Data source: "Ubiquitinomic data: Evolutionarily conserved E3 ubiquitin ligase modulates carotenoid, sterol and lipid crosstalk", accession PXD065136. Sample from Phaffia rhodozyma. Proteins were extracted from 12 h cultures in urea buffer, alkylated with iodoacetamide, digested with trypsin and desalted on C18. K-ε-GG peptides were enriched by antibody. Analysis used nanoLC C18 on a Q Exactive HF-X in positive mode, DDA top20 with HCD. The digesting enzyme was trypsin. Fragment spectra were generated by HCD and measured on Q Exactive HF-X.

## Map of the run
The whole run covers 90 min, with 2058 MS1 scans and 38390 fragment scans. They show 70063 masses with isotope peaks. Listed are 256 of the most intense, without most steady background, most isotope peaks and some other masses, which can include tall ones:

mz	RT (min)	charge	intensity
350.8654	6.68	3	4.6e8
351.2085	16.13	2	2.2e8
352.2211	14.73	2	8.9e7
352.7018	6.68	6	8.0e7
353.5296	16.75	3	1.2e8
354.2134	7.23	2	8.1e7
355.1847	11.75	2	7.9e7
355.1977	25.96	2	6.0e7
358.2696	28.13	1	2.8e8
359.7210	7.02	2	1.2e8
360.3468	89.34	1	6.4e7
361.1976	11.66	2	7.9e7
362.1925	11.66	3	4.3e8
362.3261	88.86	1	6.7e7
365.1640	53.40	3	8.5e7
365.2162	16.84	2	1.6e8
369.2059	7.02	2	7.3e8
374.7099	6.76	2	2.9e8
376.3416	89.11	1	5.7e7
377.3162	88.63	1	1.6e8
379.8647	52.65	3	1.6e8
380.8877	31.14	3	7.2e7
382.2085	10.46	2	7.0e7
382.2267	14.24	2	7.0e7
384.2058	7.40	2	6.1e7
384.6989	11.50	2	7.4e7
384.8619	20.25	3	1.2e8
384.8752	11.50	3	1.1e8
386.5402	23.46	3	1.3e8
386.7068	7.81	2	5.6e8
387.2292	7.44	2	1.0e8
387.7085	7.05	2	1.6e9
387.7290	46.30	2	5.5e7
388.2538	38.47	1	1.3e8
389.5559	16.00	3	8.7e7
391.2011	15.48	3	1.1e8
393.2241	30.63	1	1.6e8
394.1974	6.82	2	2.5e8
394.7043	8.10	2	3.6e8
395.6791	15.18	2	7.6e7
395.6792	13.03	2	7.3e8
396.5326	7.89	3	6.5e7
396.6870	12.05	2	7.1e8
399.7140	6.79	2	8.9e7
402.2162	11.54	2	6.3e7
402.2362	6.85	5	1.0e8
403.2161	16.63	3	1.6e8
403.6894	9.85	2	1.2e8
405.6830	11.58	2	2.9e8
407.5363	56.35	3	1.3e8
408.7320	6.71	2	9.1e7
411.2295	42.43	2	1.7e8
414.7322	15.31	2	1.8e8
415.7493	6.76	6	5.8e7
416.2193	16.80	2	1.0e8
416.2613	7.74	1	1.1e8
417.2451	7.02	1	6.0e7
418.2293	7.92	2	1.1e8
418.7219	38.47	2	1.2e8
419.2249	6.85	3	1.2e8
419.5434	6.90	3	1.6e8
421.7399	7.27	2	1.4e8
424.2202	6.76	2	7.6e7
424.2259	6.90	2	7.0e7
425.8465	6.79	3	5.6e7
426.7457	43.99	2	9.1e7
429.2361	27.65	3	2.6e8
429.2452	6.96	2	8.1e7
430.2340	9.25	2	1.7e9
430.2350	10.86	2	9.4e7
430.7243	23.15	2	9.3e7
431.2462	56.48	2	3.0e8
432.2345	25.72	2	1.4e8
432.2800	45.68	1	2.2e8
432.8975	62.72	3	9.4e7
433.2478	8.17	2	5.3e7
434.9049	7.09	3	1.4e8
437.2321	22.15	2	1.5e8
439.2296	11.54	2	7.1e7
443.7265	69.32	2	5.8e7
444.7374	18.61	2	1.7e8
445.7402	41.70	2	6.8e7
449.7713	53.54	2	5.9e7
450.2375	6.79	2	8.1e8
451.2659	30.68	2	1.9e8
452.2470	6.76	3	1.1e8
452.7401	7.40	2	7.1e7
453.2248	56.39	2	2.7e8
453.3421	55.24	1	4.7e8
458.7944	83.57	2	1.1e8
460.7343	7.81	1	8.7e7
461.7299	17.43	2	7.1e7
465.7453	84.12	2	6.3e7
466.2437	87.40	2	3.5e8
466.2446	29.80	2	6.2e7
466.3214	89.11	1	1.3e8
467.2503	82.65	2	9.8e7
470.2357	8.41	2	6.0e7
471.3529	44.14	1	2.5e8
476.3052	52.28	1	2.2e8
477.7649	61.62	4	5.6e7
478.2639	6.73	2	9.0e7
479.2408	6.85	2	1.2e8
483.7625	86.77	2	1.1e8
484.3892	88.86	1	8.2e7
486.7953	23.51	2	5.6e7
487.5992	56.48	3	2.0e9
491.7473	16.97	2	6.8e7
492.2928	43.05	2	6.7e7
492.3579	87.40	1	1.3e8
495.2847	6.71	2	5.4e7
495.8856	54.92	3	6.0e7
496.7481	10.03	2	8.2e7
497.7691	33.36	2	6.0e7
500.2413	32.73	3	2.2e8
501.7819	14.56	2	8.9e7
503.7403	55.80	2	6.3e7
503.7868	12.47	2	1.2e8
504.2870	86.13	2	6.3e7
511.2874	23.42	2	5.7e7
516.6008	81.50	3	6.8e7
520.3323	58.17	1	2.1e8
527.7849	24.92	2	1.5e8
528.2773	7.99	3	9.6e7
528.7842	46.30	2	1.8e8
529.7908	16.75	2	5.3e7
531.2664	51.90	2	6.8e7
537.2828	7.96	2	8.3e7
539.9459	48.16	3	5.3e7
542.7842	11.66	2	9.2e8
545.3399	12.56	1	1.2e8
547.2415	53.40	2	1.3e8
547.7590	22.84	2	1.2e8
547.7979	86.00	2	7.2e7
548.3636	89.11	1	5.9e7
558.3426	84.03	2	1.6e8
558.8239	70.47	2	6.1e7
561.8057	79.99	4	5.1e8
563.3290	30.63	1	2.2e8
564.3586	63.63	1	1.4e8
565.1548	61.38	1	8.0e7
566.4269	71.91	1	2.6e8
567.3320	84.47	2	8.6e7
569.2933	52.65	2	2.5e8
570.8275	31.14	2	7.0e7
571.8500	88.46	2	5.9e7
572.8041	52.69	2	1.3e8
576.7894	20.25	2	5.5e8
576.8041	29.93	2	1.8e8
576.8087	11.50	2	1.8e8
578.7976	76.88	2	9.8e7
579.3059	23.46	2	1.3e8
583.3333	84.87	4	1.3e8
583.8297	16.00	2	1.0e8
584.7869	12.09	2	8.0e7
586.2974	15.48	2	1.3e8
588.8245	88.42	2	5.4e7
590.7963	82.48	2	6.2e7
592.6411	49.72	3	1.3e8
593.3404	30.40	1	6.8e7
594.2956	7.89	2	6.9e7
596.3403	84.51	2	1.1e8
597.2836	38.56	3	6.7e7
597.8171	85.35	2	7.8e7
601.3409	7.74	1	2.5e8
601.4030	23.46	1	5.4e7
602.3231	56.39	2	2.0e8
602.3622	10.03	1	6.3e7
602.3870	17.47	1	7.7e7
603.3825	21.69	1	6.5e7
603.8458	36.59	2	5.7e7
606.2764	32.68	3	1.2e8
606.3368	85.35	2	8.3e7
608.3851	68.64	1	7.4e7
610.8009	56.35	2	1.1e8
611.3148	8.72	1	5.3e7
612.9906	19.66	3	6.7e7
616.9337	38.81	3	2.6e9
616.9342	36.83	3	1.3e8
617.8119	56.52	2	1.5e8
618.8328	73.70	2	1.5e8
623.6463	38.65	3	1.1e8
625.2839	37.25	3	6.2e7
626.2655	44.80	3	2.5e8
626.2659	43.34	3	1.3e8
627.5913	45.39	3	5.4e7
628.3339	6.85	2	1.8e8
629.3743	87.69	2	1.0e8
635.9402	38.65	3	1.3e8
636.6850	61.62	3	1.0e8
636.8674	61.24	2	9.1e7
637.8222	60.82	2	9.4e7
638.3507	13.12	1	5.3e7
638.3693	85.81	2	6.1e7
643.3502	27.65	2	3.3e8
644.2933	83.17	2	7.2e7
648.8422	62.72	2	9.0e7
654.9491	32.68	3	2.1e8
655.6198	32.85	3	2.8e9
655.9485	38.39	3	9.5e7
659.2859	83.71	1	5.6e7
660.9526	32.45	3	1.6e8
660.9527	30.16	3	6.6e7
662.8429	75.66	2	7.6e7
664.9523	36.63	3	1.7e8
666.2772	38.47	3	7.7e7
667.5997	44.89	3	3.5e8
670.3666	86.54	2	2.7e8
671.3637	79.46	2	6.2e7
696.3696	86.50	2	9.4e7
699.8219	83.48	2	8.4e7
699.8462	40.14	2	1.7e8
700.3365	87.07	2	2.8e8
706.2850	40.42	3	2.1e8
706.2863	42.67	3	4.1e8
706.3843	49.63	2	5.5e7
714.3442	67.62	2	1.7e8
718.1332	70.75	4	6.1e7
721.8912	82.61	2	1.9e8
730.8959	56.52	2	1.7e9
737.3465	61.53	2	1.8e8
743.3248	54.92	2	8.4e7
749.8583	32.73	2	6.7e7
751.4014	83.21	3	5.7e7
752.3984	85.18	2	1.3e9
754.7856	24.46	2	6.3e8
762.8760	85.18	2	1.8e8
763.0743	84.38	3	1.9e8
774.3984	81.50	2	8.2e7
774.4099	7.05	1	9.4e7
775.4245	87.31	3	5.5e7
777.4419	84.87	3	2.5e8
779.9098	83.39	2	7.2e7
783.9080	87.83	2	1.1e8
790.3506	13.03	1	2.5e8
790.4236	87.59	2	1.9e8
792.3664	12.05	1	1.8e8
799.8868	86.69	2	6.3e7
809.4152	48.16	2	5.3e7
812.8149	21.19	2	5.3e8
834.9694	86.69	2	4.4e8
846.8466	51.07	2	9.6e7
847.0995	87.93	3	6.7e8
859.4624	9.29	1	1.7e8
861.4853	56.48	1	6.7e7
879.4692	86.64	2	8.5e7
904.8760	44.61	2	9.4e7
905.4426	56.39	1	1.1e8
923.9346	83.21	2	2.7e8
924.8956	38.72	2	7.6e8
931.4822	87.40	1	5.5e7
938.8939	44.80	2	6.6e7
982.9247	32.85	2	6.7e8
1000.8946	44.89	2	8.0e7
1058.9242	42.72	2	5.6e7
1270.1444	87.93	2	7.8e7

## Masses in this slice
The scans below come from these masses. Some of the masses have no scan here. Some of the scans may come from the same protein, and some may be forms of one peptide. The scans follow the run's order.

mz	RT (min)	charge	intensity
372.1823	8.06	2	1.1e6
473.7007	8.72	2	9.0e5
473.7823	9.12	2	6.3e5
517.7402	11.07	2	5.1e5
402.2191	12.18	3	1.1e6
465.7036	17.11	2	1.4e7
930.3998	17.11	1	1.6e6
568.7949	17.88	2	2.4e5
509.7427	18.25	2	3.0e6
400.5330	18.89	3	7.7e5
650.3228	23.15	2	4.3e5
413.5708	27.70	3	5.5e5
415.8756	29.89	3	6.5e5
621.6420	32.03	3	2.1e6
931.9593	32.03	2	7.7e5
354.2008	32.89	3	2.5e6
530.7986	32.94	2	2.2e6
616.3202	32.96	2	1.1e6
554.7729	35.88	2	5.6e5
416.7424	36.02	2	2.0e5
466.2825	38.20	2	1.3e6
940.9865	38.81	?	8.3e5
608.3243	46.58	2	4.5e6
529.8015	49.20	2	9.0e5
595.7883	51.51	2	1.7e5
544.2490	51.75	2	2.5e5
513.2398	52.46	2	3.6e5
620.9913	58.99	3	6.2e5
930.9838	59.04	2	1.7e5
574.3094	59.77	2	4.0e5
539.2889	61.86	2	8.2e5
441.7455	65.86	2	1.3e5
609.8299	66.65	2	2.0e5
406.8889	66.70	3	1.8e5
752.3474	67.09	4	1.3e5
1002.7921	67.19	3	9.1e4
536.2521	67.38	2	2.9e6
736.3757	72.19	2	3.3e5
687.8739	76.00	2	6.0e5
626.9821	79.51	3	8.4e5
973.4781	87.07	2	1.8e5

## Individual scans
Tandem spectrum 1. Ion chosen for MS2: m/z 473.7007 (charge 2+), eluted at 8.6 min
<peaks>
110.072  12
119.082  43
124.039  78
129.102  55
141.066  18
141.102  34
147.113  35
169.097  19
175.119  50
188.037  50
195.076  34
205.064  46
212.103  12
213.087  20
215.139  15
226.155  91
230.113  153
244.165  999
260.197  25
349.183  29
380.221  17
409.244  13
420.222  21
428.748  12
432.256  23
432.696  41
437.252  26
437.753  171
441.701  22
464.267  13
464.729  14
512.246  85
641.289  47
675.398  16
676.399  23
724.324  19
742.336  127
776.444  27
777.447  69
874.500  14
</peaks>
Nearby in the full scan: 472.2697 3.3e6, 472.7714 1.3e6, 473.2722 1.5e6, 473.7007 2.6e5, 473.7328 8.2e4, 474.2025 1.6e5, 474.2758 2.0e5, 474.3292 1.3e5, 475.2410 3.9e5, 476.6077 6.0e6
Best match: GM(ox)TEYSSR (confident)
Protein: Splicing factor SPF30 (A0A0F7SEP9, Phaffia rhodozyma)
Fragment matches: {"175.119": "y1", "349.183": "y3", "512.246": "y4", "641.289": "y5", "742.336": "y6", "205.064": "b2", "724.324": "y6-H2O", "141.066": "b2-CH4SO", "441.701": "prec-CH4SO²⁺"}

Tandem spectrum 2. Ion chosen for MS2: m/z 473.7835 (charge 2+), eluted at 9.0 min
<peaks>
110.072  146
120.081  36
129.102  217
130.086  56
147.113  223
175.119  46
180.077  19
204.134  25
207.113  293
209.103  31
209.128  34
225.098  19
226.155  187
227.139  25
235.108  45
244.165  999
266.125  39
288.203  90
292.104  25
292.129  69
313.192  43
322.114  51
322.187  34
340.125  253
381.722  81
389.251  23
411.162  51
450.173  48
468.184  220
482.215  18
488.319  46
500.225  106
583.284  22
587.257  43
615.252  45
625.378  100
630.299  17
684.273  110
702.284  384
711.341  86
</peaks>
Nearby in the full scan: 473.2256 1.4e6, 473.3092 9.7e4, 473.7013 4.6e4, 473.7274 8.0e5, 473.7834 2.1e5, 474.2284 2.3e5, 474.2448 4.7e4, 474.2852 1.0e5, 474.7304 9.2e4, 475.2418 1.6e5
Best match: LAHHVLTR (probable)
Protein: Acetylornithine aminotransferase (A0A0F7STN9, Phaffia rhodozyma)
Fragment matches: {"175.119": "y1", "389.251": "y3", "488.319": "y4", "625.378": "y5", "313.192": "y5²⁺", "381.722": "y6²⁺", "322.187": "b3", "110.072": "imm. H"}
Probably co-isolated: SFGAHSDPK (2+, m/z 473.23): y1 147.113, b2 235.108, y2 244.165, b3 292.129, b5 500.225, y5 583.284, b6 587.257, b7 702.284, y7 711.341

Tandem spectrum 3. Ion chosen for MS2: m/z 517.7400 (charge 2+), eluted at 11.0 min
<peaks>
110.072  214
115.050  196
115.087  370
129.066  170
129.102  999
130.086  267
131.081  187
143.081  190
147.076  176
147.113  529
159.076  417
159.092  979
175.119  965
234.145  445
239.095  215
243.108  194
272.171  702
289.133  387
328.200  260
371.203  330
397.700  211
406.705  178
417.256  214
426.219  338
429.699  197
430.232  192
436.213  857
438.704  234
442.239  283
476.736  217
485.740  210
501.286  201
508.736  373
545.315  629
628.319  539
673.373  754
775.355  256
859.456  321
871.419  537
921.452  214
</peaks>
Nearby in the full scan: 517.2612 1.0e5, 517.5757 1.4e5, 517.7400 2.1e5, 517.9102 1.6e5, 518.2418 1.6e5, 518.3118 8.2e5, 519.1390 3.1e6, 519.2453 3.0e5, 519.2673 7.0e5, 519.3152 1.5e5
Best match: TGTM(ox)WAHSK (confident)
Protein: Acetylornithine aminotransferase (A0A0F7STN9, Phaffia rhodozyma)
Fragment matches: {"147.113": "y1", "234.145": "y2", "371.203": "y3", "442.239": "y4", "628.319": "y5", "775.355": "y6", "438.704": "y7²⁺", "159.076": "b2", "129.102": "y1-H2O", "130.086": "y1-NH3", "406.705": "y7-CH4SO²⁺", "429.699": "y7-H2O²⁺", "131.081": "a2", "485.740": "prec-CH4SO²⁺", "508.736": "prec-H2O²⁺", "110.072": "imm. H", "159.092": "imm. W"}

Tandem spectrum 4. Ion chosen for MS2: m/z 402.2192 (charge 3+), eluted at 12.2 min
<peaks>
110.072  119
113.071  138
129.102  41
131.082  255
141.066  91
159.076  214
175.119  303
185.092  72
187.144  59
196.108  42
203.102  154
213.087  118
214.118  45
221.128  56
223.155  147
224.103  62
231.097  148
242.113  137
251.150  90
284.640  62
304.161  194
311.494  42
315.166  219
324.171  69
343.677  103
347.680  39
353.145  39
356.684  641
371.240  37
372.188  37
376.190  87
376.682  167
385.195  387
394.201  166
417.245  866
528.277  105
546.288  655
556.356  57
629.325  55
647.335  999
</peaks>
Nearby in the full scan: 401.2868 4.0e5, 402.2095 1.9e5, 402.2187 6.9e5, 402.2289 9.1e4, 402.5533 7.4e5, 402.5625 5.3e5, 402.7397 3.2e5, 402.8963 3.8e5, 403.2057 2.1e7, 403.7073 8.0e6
Best match: HIPSSIHNATK (possible)
Protein: Sof1-like rRNA processing protein (Contains WD40 repeats) (A0A0F7SJR1, Phaffia rhodozyma), if the peptide is right
Fragment matches: {"251.150": "b2", "129.102": "y1-H2O", "223.155": "a2", "110.072": "imm. H"}

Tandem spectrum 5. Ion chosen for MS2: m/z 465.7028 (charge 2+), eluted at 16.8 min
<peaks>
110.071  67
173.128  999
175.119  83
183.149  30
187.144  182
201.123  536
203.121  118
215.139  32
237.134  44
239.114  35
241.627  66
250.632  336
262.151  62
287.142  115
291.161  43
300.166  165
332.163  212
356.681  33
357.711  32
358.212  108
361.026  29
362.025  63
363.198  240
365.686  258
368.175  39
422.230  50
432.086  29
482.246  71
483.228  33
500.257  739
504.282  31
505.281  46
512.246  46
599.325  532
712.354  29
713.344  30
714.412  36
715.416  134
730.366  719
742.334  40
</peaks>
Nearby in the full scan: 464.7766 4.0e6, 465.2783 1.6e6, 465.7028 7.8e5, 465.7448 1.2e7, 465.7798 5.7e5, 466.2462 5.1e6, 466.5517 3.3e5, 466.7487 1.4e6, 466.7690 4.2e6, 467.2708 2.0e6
Against scan 1, this peptide measures about 16.00 Da lighter. Recurring here: scan 1's y1, y4 and y6.
Best match: GMTEYSSR (probable)
Protein: Splicing factor SPF30 (A0A0F7SEP9, Phaffia rhodozyma)
Fragment matches: {"175.119": "y1", "262.151": "y2", "512.246": "y4", "742.334": "y6"}
Probably co-isolated: SLMVHTSR (2+, m/z 465.74): b2 201.123, b3 332.163, y3 363.198, y4 500.257, y5 599.325, y6 730.366

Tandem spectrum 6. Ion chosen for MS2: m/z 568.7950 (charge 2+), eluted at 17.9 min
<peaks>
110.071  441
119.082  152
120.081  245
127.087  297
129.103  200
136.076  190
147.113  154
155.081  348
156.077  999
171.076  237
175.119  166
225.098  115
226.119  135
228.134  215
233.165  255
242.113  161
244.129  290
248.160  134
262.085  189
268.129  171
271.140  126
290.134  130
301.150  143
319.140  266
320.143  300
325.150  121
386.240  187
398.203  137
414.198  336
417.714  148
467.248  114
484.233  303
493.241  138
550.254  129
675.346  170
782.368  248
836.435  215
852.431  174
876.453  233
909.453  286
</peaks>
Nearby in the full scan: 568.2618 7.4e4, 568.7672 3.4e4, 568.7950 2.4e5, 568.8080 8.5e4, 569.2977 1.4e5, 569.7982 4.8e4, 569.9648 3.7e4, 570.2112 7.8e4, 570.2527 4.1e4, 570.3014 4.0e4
Best match: not identified

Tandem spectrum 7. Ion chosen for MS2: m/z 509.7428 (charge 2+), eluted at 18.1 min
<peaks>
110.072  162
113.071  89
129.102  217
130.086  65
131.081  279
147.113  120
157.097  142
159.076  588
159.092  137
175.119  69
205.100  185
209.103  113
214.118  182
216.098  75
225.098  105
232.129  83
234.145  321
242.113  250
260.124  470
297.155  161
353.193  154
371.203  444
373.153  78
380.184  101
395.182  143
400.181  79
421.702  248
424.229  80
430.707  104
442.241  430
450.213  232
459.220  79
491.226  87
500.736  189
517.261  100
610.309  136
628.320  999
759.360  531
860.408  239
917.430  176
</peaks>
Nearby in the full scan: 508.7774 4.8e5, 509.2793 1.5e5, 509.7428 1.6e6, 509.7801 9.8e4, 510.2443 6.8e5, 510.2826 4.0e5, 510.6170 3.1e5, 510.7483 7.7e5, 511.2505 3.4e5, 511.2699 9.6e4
Relative to scan 3, this peptide measures about 15.99 Da lighter. Shared peaks include that scan's b2, y1, y2, y3, y4 and y5. Moved by the same mass, divided by the ion's charge: scan 3's y6 to 759.360, y7²⁺ to 430.707.
Best match: TGTMWAHSK (confident)
Protein: Acetylornithine aminotransferase (A0A0F7STN9, Phaffia rhodozyma)
Fragment matches: {"147.113": "y1", "234.145": "y2", "371.203": "y3", "442.241": "y4", "628.320": "y5", "759.360": "y6", "380.184": "y6²⁺", "860.408": "y7", "430.707": "y7²⁺", "917.430": "y8", "459.220": "y8²⁺", "159.076": "b2", "260.124": "b3", "129.102": "y1-H2O", "130.086": "y1-NH3", "353.193": "y3-H2O", "424.229": "y4-H2O", "610.309": "y5-H2O", "421.702": "y7-H2O²⁺", "450.213": "y8-H2O²⁺", "242.113": "b3-H2O", "373.153": "b4-H2O", "131.081": "a2", "232.129": "a3", "500.736": "prec-H2O²⁺", "209.103": "int AH", "225.098": "int HS", "395.182": "int WAH", "110.072": "imm. H", "159.092": "imm. W"}

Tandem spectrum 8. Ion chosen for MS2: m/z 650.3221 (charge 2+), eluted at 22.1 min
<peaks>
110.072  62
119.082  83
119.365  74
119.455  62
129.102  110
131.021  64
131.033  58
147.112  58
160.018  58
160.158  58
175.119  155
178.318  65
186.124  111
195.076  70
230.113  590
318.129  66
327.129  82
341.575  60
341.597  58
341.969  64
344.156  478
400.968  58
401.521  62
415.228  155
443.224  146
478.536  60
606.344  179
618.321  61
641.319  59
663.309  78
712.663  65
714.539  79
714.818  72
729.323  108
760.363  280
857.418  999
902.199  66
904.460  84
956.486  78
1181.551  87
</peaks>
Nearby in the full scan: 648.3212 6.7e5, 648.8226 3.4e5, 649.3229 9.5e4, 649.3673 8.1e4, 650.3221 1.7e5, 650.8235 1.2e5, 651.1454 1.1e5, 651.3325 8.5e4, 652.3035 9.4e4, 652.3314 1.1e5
Best match: TQNVPPPMSSNK (confident)
Protein: Elongator complex protein 1 (A0A0F7ST86, Phaffia rhodozyma)
Fragment matches: {"147.112": "y1", "663.309": "y6", "760.363": "y7", "857.418": "y8", "956.486": "y9", "230.113": "b2", "344.156": "b3", "443.224": "b4", "129.102": "y1-H2O", "1181.551": "y11-NH3", "327.129": "b3-NH3", "415.228": "a4", "641.319": "prec-H2O²⁺"}

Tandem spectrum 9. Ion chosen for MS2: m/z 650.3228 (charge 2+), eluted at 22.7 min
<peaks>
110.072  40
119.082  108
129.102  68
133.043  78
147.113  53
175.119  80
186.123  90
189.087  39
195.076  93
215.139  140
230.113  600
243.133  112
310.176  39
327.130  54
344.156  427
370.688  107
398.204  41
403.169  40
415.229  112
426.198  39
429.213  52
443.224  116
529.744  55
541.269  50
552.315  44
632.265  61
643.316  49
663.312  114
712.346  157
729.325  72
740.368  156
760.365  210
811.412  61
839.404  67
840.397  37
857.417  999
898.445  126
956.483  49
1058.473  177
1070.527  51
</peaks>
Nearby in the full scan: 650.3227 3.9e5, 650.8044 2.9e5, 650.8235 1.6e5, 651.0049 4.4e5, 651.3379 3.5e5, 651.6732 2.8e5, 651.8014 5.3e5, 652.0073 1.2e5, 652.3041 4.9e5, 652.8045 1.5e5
Same precursor as scan 8. Shared peaks include scan 8's b2, b3, b4, y1, y6, y7, y8 and y9.
Best match: TQNVPPPMSSNK (confident)
Protein: Elongator complex protein 1 (A0A0F7ST86, Phaffia rhodozyma)
Fragment matches: {"147.113": "y1", "663.312": "y6", "760.365": "y7", "857.417": "y8", "429.213": "y8²⁺", "956.483": "y9", "1070.527": "y10", "230.113": "b2", "344.156": "b3", "443.224": "b4", "129.102": "y1-H2O", "839.404": "y8-H2O", "840.397": "y8-NH3", "327.130": "b3-NH3", "426.198": "b4-NH3", "415.229": "a4"}

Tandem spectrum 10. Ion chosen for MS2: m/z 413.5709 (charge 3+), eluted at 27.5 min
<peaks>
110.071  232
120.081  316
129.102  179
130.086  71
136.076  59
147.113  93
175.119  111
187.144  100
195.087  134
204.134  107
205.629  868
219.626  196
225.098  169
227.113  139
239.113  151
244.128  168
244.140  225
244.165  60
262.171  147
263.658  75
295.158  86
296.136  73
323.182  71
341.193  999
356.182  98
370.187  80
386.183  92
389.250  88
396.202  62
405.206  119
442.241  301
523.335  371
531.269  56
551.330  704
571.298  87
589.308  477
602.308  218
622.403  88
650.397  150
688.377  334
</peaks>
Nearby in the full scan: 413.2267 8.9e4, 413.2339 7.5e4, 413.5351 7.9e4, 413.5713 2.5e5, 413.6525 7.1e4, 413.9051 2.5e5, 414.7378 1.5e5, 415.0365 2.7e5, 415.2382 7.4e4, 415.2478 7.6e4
Best match: SRPPIVFTHGK (confident)
Protein: Acetylornithine aminotransferase (A0A0F7STN9, Phaffia rhodozyma)
Fragment matches: {"147.113": "y1", "204.134": "y2", "442.241": "y4", "589.308": "y5", "295.158": "y5²⁺", "688.377": "y6", "244.140": "b2", "341.193": "b3", "219.626": "b4²⁺", "551.330": "b5", "650.397": "b6", "129.102": "y1-H2O", "130.086": "y1-NH3", "571.298": "y5-H2O", "227.113": "b2-NH3", "323.182": "b3-H2O", "523.335": "a5", "622.403": "a6", "195.087": "int HG", "239.113": "int TH", "296.136": "int THG", "386.183": "int FTH", "110.071": "imm. H", "120.081": "imm. F"}

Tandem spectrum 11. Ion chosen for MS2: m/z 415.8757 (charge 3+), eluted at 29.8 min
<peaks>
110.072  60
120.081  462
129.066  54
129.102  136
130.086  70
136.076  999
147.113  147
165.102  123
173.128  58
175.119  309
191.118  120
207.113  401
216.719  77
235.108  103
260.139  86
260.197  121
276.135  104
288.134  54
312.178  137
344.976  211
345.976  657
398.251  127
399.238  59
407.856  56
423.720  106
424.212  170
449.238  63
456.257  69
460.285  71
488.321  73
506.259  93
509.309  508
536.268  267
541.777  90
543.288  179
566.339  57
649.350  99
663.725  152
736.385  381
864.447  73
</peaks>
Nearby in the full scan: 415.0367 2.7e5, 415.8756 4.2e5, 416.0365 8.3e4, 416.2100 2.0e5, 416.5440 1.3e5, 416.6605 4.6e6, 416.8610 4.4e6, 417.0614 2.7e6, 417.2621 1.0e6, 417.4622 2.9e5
Best match: YAFQSISHHR (confident)
Protein: Sof1-like rRNA processing protein (Contains WD40 repeats) (A0A0F7SJR1, Phaffia rhodozyma)
Fragment matches: {"175.119": "y1", "312.178": "y2", "449.238": "y3", "536.268": "y4", "649.350": "y5", "736.385": "y6", "864.447": "y7", "506.259": "y8²⁺", "541.777": "y9²⁺", "235.108": "b2", "423.720": "y7-H2O²⁺", "424.212": "y7-NH3²⁺", "207.113": "a2", "276.135": "int FQ", "110.072": "imm. H", "120.081": "imm. F", "136.076": "imm. Y"}

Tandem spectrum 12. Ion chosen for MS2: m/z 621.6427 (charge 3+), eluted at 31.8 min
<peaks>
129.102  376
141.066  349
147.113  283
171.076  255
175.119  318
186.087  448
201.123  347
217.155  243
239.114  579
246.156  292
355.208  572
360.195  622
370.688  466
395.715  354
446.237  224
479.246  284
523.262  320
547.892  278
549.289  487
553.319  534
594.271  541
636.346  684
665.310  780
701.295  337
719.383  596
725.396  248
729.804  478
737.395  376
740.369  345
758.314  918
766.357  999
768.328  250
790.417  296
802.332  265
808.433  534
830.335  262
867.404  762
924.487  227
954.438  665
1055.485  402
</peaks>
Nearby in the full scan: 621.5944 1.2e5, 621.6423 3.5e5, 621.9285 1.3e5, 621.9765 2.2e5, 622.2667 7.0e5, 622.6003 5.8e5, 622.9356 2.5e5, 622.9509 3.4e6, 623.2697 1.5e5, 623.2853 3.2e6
Best match: THGGLGLTATSTTADSSSAK (confident)
Protein: Acetylornithine aminotransferase (A0A0F7STN9, Phaffia rhodozyma)
Fragment matches: {"147.113": "y1", "479.246": "y5", "594.271": "y6", "665.310": "y7", "766.357": "y8", "867.404": "y9", "954.438": "y10", "1055.485": "y11", "239.114": "b2", "523.262": "b6", "636.346": "b7", "737.395": "b8", "808.433": "b9", "129.102": "y1-H2O", "201.123": "y2-NH3", "719.383": "b8-H2O", "360.195": "b8-H2O²⁺", "790.417": "b9-H2O", "395.715": "b9-H2O²⁺", "446.237": "b10-H2O²⁺"}

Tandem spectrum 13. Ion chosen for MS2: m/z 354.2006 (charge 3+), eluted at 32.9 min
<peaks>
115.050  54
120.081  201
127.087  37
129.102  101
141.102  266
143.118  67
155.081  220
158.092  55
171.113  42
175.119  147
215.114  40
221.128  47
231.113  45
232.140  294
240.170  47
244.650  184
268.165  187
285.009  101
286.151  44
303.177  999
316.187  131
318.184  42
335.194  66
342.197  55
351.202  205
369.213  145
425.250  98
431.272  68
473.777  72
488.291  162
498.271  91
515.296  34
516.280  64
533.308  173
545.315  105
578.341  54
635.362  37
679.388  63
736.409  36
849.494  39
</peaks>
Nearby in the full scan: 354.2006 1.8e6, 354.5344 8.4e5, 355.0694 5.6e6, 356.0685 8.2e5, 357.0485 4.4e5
Best match: GPVATFAK(gg)R (confident)
Protein: glucan 1,3-beta-glucosidase (A0A0F7SWX9, Phaffia rhodozyma)
Fragment matches: {"175.119": "y1", "488.291": "y3", "244.650": "y3²⁺", "635.362": "y4", "318.184": "y4²⁺", "736.409": "y5", "335.194": "y8³⁺", "155.081": "b2", "158.092": "y1-NH3", "127.087": "a2", "268.165": "int PVA", "369.213": "int PVAT", "516.280": "int PVATF", "120.081": "imm. F"}

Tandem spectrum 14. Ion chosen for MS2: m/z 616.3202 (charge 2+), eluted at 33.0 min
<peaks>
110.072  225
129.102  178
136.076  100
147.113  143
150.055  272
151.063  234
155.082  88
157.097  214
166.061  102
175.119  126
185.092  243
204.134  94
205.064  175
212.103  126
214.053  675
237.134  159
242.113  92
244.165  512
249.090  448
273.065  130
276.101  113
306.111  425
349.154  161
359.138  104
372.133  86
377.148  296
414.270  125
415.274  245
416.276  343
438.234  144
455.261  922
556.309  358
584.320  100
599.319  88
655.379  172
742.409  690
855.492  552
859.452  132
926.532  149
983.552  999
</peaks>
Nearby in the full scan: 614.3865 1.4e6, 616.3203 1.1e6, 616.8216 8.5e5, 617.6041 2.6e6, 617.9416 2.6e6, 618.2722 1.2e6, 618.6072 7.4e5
Best match: TM(ox)GALSVTPNPK (confident)
Protein: Acetylornithine aminotransferase (A0A0F7STN9, Phaffia rhodozyma)
Fragment matches: {"147.113": "y1", "244.165": "y2", "455.261": "y4", "556.309": "y5", "655.379": "y6", "742.409": "y7", "855.492": "y8", "926.532": "y9", "983.552": "y10", "249.090": "b2", "306.111": "b3", "377.148": "b4", "129.102": "y1-H2O", "438.234": "y4-NH3", "185.092": "b2-CH4SO", "242.113": "b3-CH4SO", "359.138": "b4-H2O", "349.154": "a4", "584.320": "prec-CH4SO²⁺", "205.064": "int M(ox)G", "212.103": "int PN", "276.101": "int M(ox)GA"}

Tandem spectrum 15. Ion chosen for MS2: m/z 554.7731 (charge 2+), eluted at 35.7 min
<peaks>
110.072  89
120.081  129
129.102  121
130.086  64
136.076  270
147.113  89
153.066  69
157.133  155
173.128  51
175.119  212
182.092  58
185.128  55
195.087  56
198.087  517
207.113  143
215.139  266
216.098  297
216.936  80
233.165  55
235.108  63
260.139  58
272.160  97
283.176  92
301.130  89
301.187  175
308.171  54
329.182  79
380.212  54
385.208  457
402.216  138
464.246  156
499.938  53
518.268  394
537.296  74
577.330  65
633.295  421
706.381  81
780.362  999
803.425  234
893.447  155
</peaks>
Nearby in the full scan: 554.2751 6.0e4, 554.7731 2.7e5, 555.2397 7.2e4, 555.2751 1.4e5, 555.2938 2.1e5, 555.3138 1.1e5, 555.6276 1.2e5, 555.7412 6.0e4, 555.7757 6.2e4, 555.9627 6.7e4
Best match: GSAIFDTQNR (confident)
Protein: Acetylornithine aminotransferase (A0A0F7STN9, Phaffia rhodozyma)
Fragment matches: {"175.119": "y1", "518.268": "y4", "633.295": "y5", "780.362": "y6", "893.447": "y7", "216.098": "b3", "329.182": "b4", "198.087": "b3-H2O", "301.187": "a4", "157.133": "int AI-CO", "185.128": "int AI", "272.160": "int SAI", "120.081": "imm. F"}

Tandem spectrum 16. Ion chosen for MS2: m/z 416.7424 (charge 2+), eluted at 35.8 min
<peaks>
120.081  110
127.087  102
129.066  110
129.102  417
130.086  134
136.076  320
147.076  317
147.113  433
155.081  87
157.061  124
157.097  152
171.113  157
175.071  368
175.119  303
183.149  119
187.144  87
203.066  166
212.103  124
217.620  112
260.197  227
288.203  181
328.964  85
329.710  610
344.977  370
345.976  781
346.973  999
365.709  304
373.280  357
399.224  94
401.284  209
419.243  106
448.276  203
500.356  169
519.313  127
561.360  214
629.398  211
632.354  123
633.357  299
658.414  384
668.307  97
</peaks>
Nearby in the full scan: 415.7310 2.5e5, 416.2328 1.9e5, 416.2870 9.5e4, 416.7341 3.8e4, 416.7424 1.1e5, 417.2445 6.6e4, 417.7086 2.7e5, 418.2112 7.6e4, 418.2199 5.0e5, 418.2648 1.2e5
Best match: SSPLSTLK (probable)
Protein: Sof1-like rRNA processing protein (Contains WD40 repeats) (A0A0F7SJR1, Phaffia rhodozyma)
Fragment matches: {"147.113": "y1", "260.197": "y2", "448.276": "y4", "561.360": "y5", "658.414": "y6", "329.710": "y6²⁺", "175.071": "b2", "129.102": "y1-H2O", "130.086": "y1-NH3", "157.061": "b2-H2O", "147.076": "a2", "399.224": "int PLST"}

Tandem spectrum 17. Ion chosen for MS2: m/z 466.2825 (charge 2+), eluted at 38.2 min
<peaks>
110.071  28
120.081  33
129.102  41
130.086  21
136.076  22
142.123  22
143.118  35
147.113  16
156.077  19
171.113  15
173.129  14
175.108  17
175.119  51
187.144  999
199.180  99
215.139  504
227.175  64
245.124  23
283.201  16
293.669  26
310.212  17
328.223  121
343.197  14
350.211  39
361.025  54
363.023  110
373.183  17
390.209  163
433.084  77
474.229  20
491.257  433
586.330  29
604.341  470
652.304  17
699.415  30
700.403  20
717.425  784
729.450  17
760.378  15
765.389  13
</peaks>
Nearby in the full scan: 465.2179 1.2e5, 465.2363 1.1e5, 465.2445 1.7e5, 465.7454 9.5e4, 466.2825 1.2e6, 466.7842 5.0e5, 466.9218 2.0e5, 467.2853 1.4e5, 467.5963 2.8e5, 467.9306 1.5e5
Best match: TIILTGASR (confident)
Protein: Predicted dehydrogenase (A0A0F7SGZ9, Phaffia rhodozyma)
Fragment matches: {"175.119": "y1", "390.209": "y4", "491.257": "y5", "604.341": "y6", "717.425": "y7", "215.139": "b2", "328.223": "b3", "245.124": "y2-NH3", "373.183": "y4-NH3", "474.229": "y5-NH3", "586.330": "y6-H2O", "293.669": "y6-H2O²⁺", "699.415": "y7-H2O", "700.403": "y7-NH3", "350.211": "y7-H2O²⁺", "310.212": "b3-H2O", "187.144": "a2", "199.180": "int II-CO", "227.175": "int II", "343.197": "int LTGA"}

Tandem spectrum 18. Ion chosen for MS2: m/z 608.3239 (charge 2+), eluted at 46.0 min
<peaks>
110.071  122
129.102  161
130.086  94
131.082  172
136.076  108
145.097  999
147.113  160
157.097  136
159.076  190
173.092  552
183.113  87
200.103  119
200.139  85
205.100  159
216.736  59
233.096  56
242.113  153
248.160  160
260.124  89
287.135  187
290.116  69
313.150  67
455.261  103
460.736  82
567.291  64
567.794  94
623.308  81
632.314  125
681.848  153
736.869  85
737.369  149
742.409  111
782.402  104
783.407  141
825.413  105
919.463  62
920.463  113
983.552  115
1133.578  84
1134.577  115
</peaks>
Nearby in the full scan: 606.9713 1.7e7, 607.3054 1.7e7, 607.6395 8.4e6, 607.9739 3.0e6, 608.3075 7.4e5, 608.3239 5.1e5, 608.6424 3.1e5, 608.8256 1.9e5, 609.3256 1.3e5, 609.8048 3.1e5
Against scan 14, this peptide measures about 15.99 Da lighter. Recurring here: scan 14's y1, y4, y7 and y10. Moved by the same mass: scan 14's b2 to 233.096, b3 to 290.116.
Best match: TMGALSVTPNPK (probable)
Protein: Acetylornithine aminotransferase (A0A0F7STN9, Phaffia rhodozyma)
Fragment matches: {"147.113": "y1", "455.261": "y4", "742.409": "y7", "983.552": "y10", "233.096": "b2", "290.116": "b3", "129.102": "y1-H2O", "130.086": "y1-NH3", "205.100": "a2"}

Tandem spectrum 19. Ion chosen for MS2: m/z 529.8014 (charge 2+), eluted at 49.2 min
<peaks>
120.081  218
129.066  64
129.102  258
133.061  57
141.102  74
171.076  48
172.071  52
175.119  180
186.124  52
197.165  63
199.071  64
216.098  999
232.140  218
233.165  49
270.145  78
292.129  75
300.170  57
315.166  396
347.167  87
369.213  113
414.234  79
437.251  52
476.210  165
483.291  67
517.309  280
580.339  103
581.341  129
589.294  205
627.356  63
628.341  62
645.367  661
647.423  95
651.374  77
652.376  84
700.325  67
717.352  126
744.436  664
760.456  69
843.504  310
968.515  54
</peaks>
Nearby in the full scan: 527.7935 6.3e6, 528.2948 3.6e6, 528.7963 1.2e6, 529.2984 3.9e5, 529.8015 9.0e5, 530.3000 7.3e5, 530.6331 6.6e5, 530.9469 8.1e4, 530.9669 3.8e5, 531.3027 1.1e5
Best match: TNVVQSALAR (confident)
Protein: Putative phosphoinositide phosphatase (A0A0F7SKH1, Phaffia rhodozyma)
Fragment matches: {"175.119": "y1", "517.309": "y5", "645.367": "y6", "744.436": "y7", "843.504": "y8", "216.098": "b2", "315.166": "b3", "414.234": "b4", "627.356": "y6-H2O", "628.341": "y6-NH3", "199.071": "b2-NH3"}

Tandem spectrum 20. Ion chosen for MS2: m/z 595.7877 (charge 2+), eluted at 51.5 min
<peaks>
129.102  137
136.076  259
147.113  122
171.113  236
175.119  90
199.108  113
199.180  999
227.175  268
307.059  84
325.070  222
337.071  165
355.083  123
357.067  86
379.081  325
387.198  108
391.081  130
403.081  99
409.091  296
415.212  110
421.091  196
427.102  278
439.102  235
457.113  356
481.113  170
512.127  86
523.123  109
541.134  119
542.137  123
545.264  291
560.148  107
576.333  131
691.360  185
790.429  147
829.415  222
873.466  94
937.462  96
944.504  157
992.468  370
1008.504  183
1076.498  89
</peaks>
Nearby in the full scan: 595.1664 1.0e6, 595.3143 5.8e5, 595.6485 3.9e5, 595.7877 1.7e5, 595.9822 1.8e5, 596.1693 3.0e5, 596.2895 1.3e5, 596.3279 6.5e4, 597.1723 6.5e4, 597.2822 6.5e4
Best match: TPPDYEEALR (likely)
Protein: Elongator complex protein 1 (A0A0F7ST86, Phaffia rhodozyma), if the peptide is right
Fragment matches: {"175.119": "y1", "992.468": "y8", "545.264": "y9²⁺", "199.108": "b2", "171.113": "a2", "136.076": "imm. Y"}

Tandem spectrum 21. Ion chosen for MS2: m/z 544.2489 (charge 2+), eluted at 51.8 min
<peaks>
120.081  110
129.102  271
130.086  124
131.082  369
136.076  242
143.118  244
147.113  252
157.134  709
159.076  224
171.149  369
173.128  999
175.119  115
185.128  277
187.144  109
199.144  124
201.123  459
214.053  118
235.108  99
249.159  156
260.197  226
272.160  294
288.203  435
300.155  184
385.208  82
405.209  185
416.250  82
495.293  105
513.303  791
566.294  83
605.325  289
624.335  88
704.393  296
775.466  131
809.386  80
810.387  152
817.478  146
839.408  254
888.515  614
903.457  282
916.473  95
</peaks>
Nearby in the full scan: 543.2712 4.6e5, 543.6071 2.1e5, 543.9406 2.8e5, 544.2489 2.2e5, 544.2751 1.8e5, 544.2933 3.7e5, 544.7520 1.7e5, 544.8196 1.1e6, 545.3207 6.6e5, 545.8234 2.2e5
Best match: TM(ox)C(cam)LYDIR (probable)
Protein: Sof1-like rRNA processing protein (Contains WD40 repeats) (A0A0F7SJR1, Phaffia rhodozyma)
Fragment matches: {"175.119": "y1", "288.203": "y2", "566.294": "y4", "839.408": "y6", "136.076": "imm. Y"}
Probably co-isolated: TVALVSISGNK (2+, m/z 544.82): y1 147.113, b2 201.123, b3 272.160, y4 405.209, y6 605.325, y7 704.393, y8 817.478, y9 888.515

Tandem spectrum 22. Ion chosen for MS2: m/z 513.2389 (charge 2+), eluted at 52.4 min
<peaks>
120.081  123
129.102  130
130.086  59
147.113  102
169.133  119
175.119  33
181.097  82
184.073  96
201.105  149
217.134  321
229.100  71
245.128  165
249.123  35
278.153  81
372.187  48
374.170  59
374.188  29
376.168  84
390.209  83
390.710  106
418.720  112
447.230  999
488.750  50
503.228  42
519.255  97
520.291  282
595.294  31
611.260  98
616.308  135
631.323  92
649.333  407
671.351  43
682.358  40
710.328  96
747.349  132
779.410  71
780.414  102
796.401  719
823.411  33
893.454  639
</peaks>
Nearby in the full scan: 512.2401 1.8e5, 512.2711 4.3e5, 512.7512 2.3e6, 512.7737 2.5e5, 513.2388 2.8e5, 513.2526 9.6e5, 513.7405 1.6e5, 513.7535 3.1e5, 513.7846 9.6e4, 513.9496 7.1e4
Best match: SDIVC(cam)FER (likely)
Protein: Acetylornithine aminotransferase (A0A0F7STN9, Phaffia rhodozyma), if the peptide is right
Fragment matches: {"175.119": "y1", "611.260": "y4", "710.328": "y5", "823.411": "y6", "120.081": "imm. F"}

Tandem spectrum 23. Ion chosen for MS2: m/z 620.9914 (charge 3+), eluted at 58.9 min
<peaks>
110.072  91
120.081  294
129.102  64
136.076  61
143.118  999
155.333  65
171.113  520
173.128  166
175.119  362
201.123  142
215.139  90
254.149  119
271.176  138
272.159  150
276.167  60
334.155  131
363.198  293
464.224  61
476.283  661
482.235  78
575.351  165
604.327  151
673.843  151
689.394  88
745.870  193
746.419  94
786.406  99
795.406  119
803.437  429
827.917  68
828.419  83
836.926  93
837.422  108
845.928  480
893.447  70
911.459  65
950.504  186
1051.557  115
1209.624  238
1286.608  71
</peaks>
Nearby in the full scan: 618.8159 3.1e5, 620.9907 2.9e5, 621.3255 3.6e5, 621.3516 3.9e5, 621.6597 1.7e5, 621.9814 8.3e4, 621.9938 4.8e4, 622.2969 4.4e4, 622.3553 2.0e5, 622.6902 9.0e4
Best match: AVTVGSHGTTFGGNVLSTR (confident)
Protein: Acetylornithine aminotransferase (A0A0F7STN9, Phaffia rhodozyma)
Fragment matches: {"175.119": "y1", "276.167": "y2", "363.198": "y3", "476.283": "y4", "575.351": "y5", "689.394": "y6", "746.419": "y7", "803.437": "y8", "950.504": "y9", "1051.557": "y10", "1209.624": "y12", "673.843": "y13²⁺", "745.870": "y15²⁺", "795.406": "y16²⁺", "845.928": "y17²⁺", "171.113": "b2", "272.159": "b3", "911.459": "b10", "1286.608": "b14", "786.406": "y8-NH3", "836.926": "y17-H2O²⁺", "837.422": "y17-NH3²⁺", "254.149": "b3-H2O", "893.447": "b10-H2O", "143.118": "a2", "173.128": "int VT-CO", "201.123": "int VT", "110.072": "imm. H", "120.081": "imm. F"}

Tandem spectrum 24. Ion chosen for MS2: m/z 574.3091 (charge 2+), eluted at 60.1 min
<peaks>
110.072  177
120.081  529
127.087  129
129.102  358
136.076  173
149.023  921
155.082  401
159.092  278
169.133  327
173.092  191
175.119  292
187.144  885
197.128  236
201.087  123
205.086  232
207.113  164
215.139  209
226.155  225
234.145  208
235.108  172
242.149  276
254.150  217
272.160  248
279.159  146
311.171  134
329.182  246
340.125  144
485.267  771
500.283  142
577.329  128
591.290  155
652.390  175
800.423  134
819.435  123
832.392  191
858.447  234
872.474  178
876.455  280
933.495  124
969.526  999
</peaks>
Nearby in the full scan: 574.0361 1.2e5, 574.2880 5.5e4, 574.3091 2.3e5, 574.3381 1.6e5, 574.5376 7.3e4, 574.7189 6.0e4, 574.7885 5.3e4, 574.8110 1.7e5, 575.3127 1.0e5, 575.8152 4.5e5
Best match: SFLATQPLDR (possible)
Protein: Glycosyltransferase, DXD sugar-binding motif (A0A0F7SR91, Phaffia rhodozyma), if the peptide is right
Fragment matches: {"175.119": "y1", "500.283": "y4", "800.423": "y7", "235.108": "b2", "207.113": "a2", "120.081": "imm. F"}

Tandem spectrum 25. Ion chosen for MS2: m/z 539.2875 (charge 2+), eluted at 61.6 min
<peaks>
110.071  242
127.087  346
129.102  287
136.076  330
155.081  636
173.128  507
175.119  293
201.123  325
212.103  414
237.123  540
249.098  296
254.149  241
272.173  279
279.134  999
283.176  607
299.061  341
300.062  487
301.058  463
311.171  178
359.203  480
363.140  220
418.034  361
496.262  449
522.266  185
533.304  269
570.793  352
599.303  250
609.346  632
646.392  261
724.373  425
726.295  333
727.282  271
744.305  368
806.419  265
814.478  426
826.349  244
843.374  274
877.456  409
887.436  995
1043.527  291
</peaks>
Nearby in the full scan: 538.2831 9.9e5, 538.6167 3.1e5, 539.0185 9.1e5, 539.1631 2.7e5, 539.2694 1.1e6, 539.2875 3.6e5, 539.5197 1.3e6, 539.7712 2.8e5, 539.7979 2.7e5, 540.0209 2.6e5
Best match: SLAC(cam)LSSIAR (probable)
Protein: Elongator complex protein 1 (A0A0F7ST86, Phaffia rhodozyma)
Fragment matches: {"175.119": "y1", "533.304": "y5", "646.392": "y6", "806.419": "y7", "877.456": "y8", "201.123": "b2", "254.149": "b3-H2O", "173.128": "a2"}
Probably co-isolated: QHNYSNVIGPGVYDIHSPR (4+, m/z 539.02): y2 272.173, y3 359.203, y4 496.262, y5 609.346, y6 724.373, b6 744.305, b7 843.374, y7 887.436, y9 1043.527

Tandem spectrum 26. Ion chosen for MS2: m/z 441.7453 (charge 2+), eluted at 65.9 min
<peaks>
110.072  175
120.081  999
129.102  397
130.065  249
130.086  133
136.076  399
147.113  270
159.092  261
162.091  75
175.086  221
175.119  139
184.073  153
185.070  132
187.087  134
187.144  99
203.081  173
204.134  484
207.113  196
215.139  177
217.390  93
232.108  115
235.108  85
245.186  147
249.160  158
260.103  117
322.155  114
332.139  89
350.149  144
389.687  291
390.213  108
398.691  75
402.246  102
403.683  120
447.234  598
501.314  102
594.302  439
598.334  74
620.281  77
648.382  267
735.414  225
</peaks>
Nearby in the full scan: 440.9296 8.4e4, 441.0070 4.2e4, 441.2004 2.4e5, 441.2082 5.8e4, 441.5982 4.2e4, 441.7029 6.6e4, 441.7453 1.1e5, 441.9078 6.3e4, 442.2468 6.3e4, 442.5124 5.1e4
Best match: FSFVQVR (probable)
Protein: Putative phosphoinositide phosphatase (A0A0F7SKH1, Phaffia rhodozyma)
Fragment matches: {"175.119": "y1", "402.246": "y3", "501.314": "y4", "648.382": "y5", "735.414": "y6", "235.108": "b2", "207.113": "a2", "120.081": "imm. F"}

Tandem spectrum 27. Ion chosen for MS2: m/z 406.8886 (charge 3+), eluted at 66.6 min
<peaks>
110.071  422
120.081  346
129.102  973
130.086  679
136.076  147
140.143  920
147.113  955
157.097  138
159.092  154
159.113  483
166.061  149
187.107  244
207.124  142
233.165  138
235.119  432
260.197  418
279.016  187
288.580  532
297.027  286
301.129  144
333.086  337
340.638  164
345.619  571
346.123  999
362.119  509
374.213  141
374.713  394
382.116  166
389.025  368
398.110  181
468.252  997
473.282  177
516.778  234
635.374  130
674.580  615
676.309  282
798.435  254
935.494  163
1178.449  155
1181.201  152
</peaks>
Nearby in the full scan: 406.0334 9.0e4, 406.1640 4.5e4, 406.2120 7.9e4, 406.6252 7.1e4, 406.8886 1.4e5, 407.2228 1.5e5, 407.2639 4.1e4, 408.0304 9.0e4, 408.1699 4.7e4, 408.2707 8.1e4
Best match: VSPHYDFLIK (confident)
Protein: Rab-type small gtp-binding protein (A0A0F7SNR7, Phaffia rhodozyma)
Fragment matches: {"147.113": "y1", "260.197": "y2", "635.374": "y5", "798.435": "y6", "935.494": "y7", "468.252": "y7²⁺", "516.778": "y8²⁺", "187.107": "b2", "129.102": "y1-H2O", "130.086": "y1-NH3", "159.113": "a2", "110.071": "imm. H", "120.081": "imm. F", "136.076": "imm. Y"}

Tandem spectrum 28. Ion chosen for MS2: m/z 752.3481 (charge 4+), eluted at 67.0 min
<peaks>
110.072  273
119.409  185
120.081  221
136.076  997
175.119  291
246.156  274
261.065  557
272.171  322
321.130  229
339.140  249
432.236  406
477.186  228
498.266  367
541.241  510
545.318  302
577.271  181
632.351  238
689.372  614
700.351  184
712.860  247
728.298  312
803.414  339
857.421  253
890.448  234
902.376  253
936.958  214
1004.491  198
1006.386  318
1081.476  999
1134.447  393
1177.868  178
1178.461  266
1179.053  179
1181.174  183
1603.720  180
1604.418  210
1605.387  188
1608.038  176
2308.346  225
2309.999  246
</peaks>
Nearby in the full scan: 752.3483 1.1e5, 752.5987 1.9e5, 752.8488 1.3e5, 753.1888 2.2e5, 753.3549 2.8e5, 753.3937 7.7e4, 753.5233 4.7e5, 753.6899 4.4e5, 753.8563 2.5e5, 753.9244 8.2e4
Best match: SNHPEYYDQPEK(gg)DTIANSNGSLWAR (confident)
Protein: glucan 1,3-beta-glucosidase (A0A0F7SWX9, Phaffia rhodozyma)
Fragment matches: {"175.119": "y1", "246.156": "y2", "432.236": "y3", "545.318": "y4", "632.351": "y5", "689.372": "y6", "803.414": "y7", "890.448": "y8", "1004.491": "y9", "936.958": "y16²⁺", "339.140": "b3", "728.298": "b6", "1006.386": "b8", "1134.447": "b9", "321.130": "b3-H2O", "110.072": "imm. H", "136.076": "imm. Y"}

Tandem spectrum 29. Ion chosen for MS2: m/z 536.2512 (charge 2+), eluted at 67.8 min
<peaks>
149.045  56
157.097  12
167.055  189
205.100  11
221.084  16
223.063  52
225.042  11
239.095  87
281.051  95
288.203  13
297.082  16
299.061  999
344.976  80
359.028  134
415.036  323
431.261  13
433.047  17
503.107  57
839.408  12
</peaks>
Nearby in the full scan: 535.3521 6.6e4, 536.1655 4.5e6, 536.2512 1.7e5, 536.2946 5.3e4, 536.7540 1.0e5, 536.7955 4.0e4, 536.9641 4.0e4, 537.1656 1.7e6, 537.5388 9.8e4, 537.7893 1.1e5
Best match: TMC(cam)LYDIR (probable)
Protein: Sof1-like rRNA processing protein (Contains WD40 repeats) (A0A0F7SJR1, Phaffia rhodozyma)
Fragment matches: {"288.203": "y2", "839.408": "y6", "205.100": "a2"}

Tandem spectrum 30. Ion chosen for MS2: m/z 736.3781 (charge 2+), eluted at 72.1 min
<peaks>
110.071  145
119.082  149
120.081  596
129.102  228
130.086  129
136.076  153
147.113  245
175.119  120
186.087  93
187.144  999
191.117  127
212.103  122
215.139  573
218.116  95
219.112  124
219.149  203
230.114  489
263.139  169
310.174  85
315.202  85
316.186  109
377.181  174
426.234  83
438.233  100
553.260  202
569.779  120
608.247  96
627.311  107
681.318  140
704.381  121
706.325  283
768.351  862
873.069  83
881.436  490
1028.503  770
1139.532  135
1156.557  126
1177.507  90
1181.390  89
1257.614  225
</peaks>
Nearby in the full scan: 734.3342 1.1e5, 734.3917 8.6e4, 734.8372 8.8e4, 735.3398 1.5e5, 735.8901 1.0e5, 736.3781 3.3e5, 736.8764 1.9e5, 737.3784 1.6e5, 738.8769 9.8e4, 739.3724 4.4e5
Best match: TLTQFISQDQYK (confident)
Protein: glucan 1,3-beta-glucosidase (A0A0F7SWX9, Phaffia rhodozyma)
Fragment matches: {"147.113": "y1", "310.174": "y2", "438.233": "y3", "553.260": "y4", "681.318": "y5", "768.351": "y6", "881.436": "y7", "1028.503": "y8", "1156.557": "y9", "1257.614": "y10", "215.139": "b2", "316.186": "b3", "129.102": "y1-H2O", "130.086": "y1-NH3", "1139.532": "y9-NH3", "569.779": "y9-H2O²⁺", "426.234": "b4-H2O", "187.144": "a2", "212.103": "int TQ-H2O", "230.114": "int TQ", "377.181": "int TQF", "120.081": "imm. F", "136.076": "imm. Y"}

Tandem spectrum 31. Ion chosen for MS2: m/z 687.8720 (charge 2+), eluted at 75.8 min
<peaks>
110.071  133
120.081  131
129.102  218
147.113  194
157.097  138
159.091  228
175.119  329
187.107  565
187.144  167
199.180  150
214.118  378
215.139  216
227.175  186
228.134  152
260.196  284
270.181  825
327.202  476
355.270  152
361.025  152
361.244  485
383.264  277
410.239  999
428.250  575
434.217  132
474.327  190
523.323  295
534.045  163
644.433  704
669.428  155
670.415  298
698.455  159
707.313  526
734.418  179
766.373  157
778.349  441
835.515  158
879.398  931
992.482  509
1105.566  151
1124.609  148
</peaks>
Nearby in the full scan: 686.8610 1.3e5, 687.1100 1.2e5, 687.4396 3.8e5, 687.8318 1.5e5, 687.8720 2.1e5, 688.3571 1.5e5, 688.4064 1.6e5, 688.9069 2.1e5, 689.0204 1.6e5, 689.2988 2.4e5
Best match: GVLLLTAGTDC(cam)VR (confident)
Protein: Acetylornithine aminotransferase (A0A0F7STN9, Phaffia rhodozyma)
Fragment matches: {"175.119": "y1", "434.217": "y3", "707.313": "y6", "778.349": "y7", "879.398": "y8", "992.482": "y9", "1105.566": "y10", "157.097": "b2", "270.181": "b3", "383.264": "b4", "129.102": "a2", "355.270": "a4"}

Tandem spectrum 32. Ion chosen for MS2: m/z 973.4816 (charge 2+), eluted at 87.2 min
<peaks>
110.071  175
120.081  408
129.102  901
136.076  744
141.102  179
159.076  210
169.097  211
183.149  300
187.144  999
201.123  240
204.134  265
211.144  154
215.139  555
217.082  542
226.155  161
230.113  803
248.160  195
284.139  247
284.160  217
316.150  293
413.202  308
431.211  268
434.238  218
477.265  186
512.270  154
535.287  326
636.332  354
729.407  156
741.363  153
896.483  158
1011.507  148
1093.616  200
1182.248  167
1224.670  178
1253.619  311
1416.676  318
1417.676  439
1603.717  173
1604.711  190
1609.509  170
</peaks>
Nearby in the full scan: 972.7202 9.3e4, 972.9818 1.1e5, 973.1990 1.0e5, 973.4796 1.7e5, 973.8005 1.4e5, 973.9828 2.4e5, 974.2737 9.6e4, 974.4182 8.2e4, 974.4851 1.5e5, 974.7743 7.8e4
Best match: TLSEVYNQDFLTTWTK (confident)
Protein: Probable enoyl-CoA hydratase, mitochondrial (A0A0F7SL02, Phaffia rhodozyma)
Fragment matches: {"248.160": "y2", "434.238": "y3", "535.287": "y4", "636.332": "y5", "896.483": "y7", "1011.507": "y8", "1253.619": "y10", "1416.676": "y11", "215.139": "b2", "431.211": "b4", "129.102": "y1-H2O", "284.160": "b3-H2O", "413.202": "b4-H2O", "512.270": "b5-H2O", "187.144": "a2", "201.123": "int LS", "217.082": "int SE", "316.150": "int SEV", "120.081": "imm. F", "136.076": "imm. Y", "1417.676": "y11 13C"}

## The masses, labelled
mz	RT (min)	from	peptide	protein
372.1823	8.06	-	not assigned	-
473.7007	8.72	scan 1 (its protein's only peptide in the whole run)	GM(ox)TEYSSR	Splicing factor SPF30 (A0A0F7SEP9) (rests on one peptide)
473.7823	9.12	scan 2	LAHHVLTR	Acetylornithine aminotransferase (A0A0F7STN9)
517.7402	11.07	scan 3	TGTM(ox)WAHSK	Acetylornithine aminotransferase (A0A0F7STN9)
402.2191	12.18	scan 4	HIPSSIHNATK (uncertain)	Sof1-like rRNA processing protein (Contains WD40 repeats) (A0A0F7SJR1), if the peptide is right
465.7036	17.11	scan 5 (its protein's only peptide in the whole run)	GMTEYSSR	Splicing factor SPF30 (A0A0F7SEP9) (rests on one peptide)
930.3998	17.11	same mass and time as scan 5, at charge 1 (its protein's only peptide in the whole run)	GMTEYSSR	Splicing factor SPF30 (A0A0F7SEP9) (rests on one peptide)
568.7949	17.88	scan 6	not assigned	-
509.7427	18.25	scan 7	TGTMWAHSK	Acetylornithine aminotransferase (A0A0F7STN9)
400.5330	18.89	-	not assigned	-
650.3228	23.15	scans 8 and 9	TQNVPPPMSSNK	Elongator complex protein 1 (A0A0F7ST86)
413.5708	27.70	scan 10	SRPPIVFTHGK	Acetylornithine aminotransferase (A0A0F7STN9)
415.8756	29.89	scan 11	YAFQSISHHR	Sof1-like rRNA processing protein (Contains WD40 repeats) (A0A0F7SJR1)
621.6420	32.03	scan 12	THGGLGLTATSTTADSSSAK	Acetylornithine aminotransferase (A0A0F7STN9)
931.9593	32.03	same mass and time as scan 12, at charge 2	THGGLGLTATSTTADSSSAK	Acetylornithine aminotransferase (A0A0F7STN9)
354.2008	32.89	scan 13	GPVATFAK(gg)R	glucan 1,3-beta-glucosidase (A0A0F7SWX9)
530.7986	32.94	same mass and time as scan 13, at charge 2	GPVATFAK(gg)R	glucan 1,3-beta-glucosidase (A0A0F7SWX9)
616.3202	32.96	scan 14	TM(ox)GALSVTPNPK	Acetylornithine aminotransferase (A0A0F7STN9)
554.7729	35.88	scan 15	GSAIFDTQNR	Acetylornithine aminotransferase (A0A0F7STN9)
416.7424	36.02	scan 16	SSPLSTLK	Sof1-like rRNA processing protein (Contains WD40 repeats) (A0A0F7SJR1)
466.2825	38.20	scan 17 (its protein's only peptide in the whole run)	TIILTGASR	Predicted dehydrogenase (A0A0F7SGZ9) (rests on one peptide)
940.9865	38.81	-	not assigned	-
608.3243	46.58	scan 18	TMGALSVTPNPK	Acetylornithine aminotransferase (A0A0F7STN9)
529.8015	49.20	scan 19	TNVVQSALAR	Putative phosphoinositide phosphatase (A0A0F7SKH1)
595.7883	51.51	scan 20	TPPDYEEALR (uncertain)	Elongator complex protein 1 (A0A0F7ST86), if the peptide is right
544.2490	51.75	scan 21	TM(ox)C(cam)LYDIR	Sof1-like rRNA processing protein (Contains WD40 repeats) (A0A0F7SJR1)
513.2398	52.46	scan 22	SDIVC(cam)FER (uncertain)	Acetylornithine aminotransferase (A0A0F7STN9), if the peptide is right
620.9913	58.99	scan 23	AVTVGSHGTTFGGNVLSTR	Acetylornithine aminotransferase (A0A0F7STN9)
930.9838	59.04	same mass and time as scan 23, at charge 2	AVTVGSHGTTFGGNVLSTR	Acetylornithine aminotransferase (A0A0F7STN9)
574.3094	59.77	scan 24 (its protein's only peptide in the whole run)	SFLATQPLDR (uncertain)	Glycosyltransferase, DXD sugar-binding motif (A0A0F7SR91), if the peptide is right (rests on one peptide)
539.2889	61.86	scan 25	SLAC(cam)LSSIAR	Elongator complex protein 1 (A0A0F7ST86)
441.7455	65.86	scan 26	FSFVQVR	Putative phosphoinositide phosphatase (A0A0F7SKH1)
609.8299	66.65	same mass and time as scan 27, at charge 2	VSPHYDFLIK	Rab-type small gtp-binding protein (A0A0F7SNR7)
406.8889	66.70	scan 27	VSPHYDFLIK	Rab-type small gtp-binding protein (A0A0F7SNR7)
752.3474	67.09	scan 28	SNHPEYYDQPEK(gg)DTIANSNGSLWAR	glucan 1,3-beta-glucosidase (A0A0F7SWX9)
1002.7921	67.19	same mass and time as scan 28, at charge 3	SNHPEYYDQPEK(gg)DTIANSNGSLWAR	glucan 1,3-beta-glucosidase (A0A0F7SWX9)
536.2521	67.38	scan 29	TMC(cam)LYDIR	Sof1-like rRNA processing protein (Contains WD40 repeats) (A0A0F7SJR1)
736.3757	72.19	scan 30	TLTQFISQDQYK	glucan 1,3-beta-glucosidase (A0A0F7SWX9)
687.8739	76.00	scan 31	GVLLLTAGTDC(cam)VR	Acetylornithine aminotransferase (A0A0F7STN9)
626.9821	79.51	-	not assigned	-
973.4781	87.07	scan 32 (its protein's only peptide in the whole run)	TLSEVYNQDFLTTWTK	Probable enoyl-CoA hydratase, mitochondrial (A0A0F7SL02) (rests on one peptide)

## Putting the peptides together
- Scans 2, 3, 7, 10, 12, 14, 15, 18, 23 and 31: 8 peptides of Acetylornithine aminotransferase (A0A0F7STN9, Phaffia rhodozyma). These scans cover residues 66-86, 143-162, 208-219, 298-306, 340-366 and 445-457 of its 496 residues. Scan 22 may belong here too.
- Scans 8, 9 and 25: 2 peptides of Elongator complex protein 1 (A0A0F7ST86, Phaffia rhodozyma). These scans cover residues 3-12 and 446-457 of its 1324 residues. Scan 20 may belong here too.
- Scans 11, 16, 21 and 29: 3 peptides of Sof1-like rRNA processing protein (Contains WD40 repeats) (A0A0F7SJR1, Phaffia rhodozyma). These scans cover residues 206-215, 235-242 and 271-278 of its 506 residues. Scan 4 may belong here too.
- Scans 13, 28 and 30: 3 peptides of glucan 1,3-beta-glucosidase (A0A0F7SWX9, Phaffia rhodozyma). These scans cover residues 133-157, 450-461 and 802-810 of its 827 residues.
- Scans 19 and 26: 2 peptides of Putative phosphoinositide phosphatase (A0A0F7SKH1, Phaffia rhodozyma). These scans cover residues 310-316 and 532-541 of its 809 residues.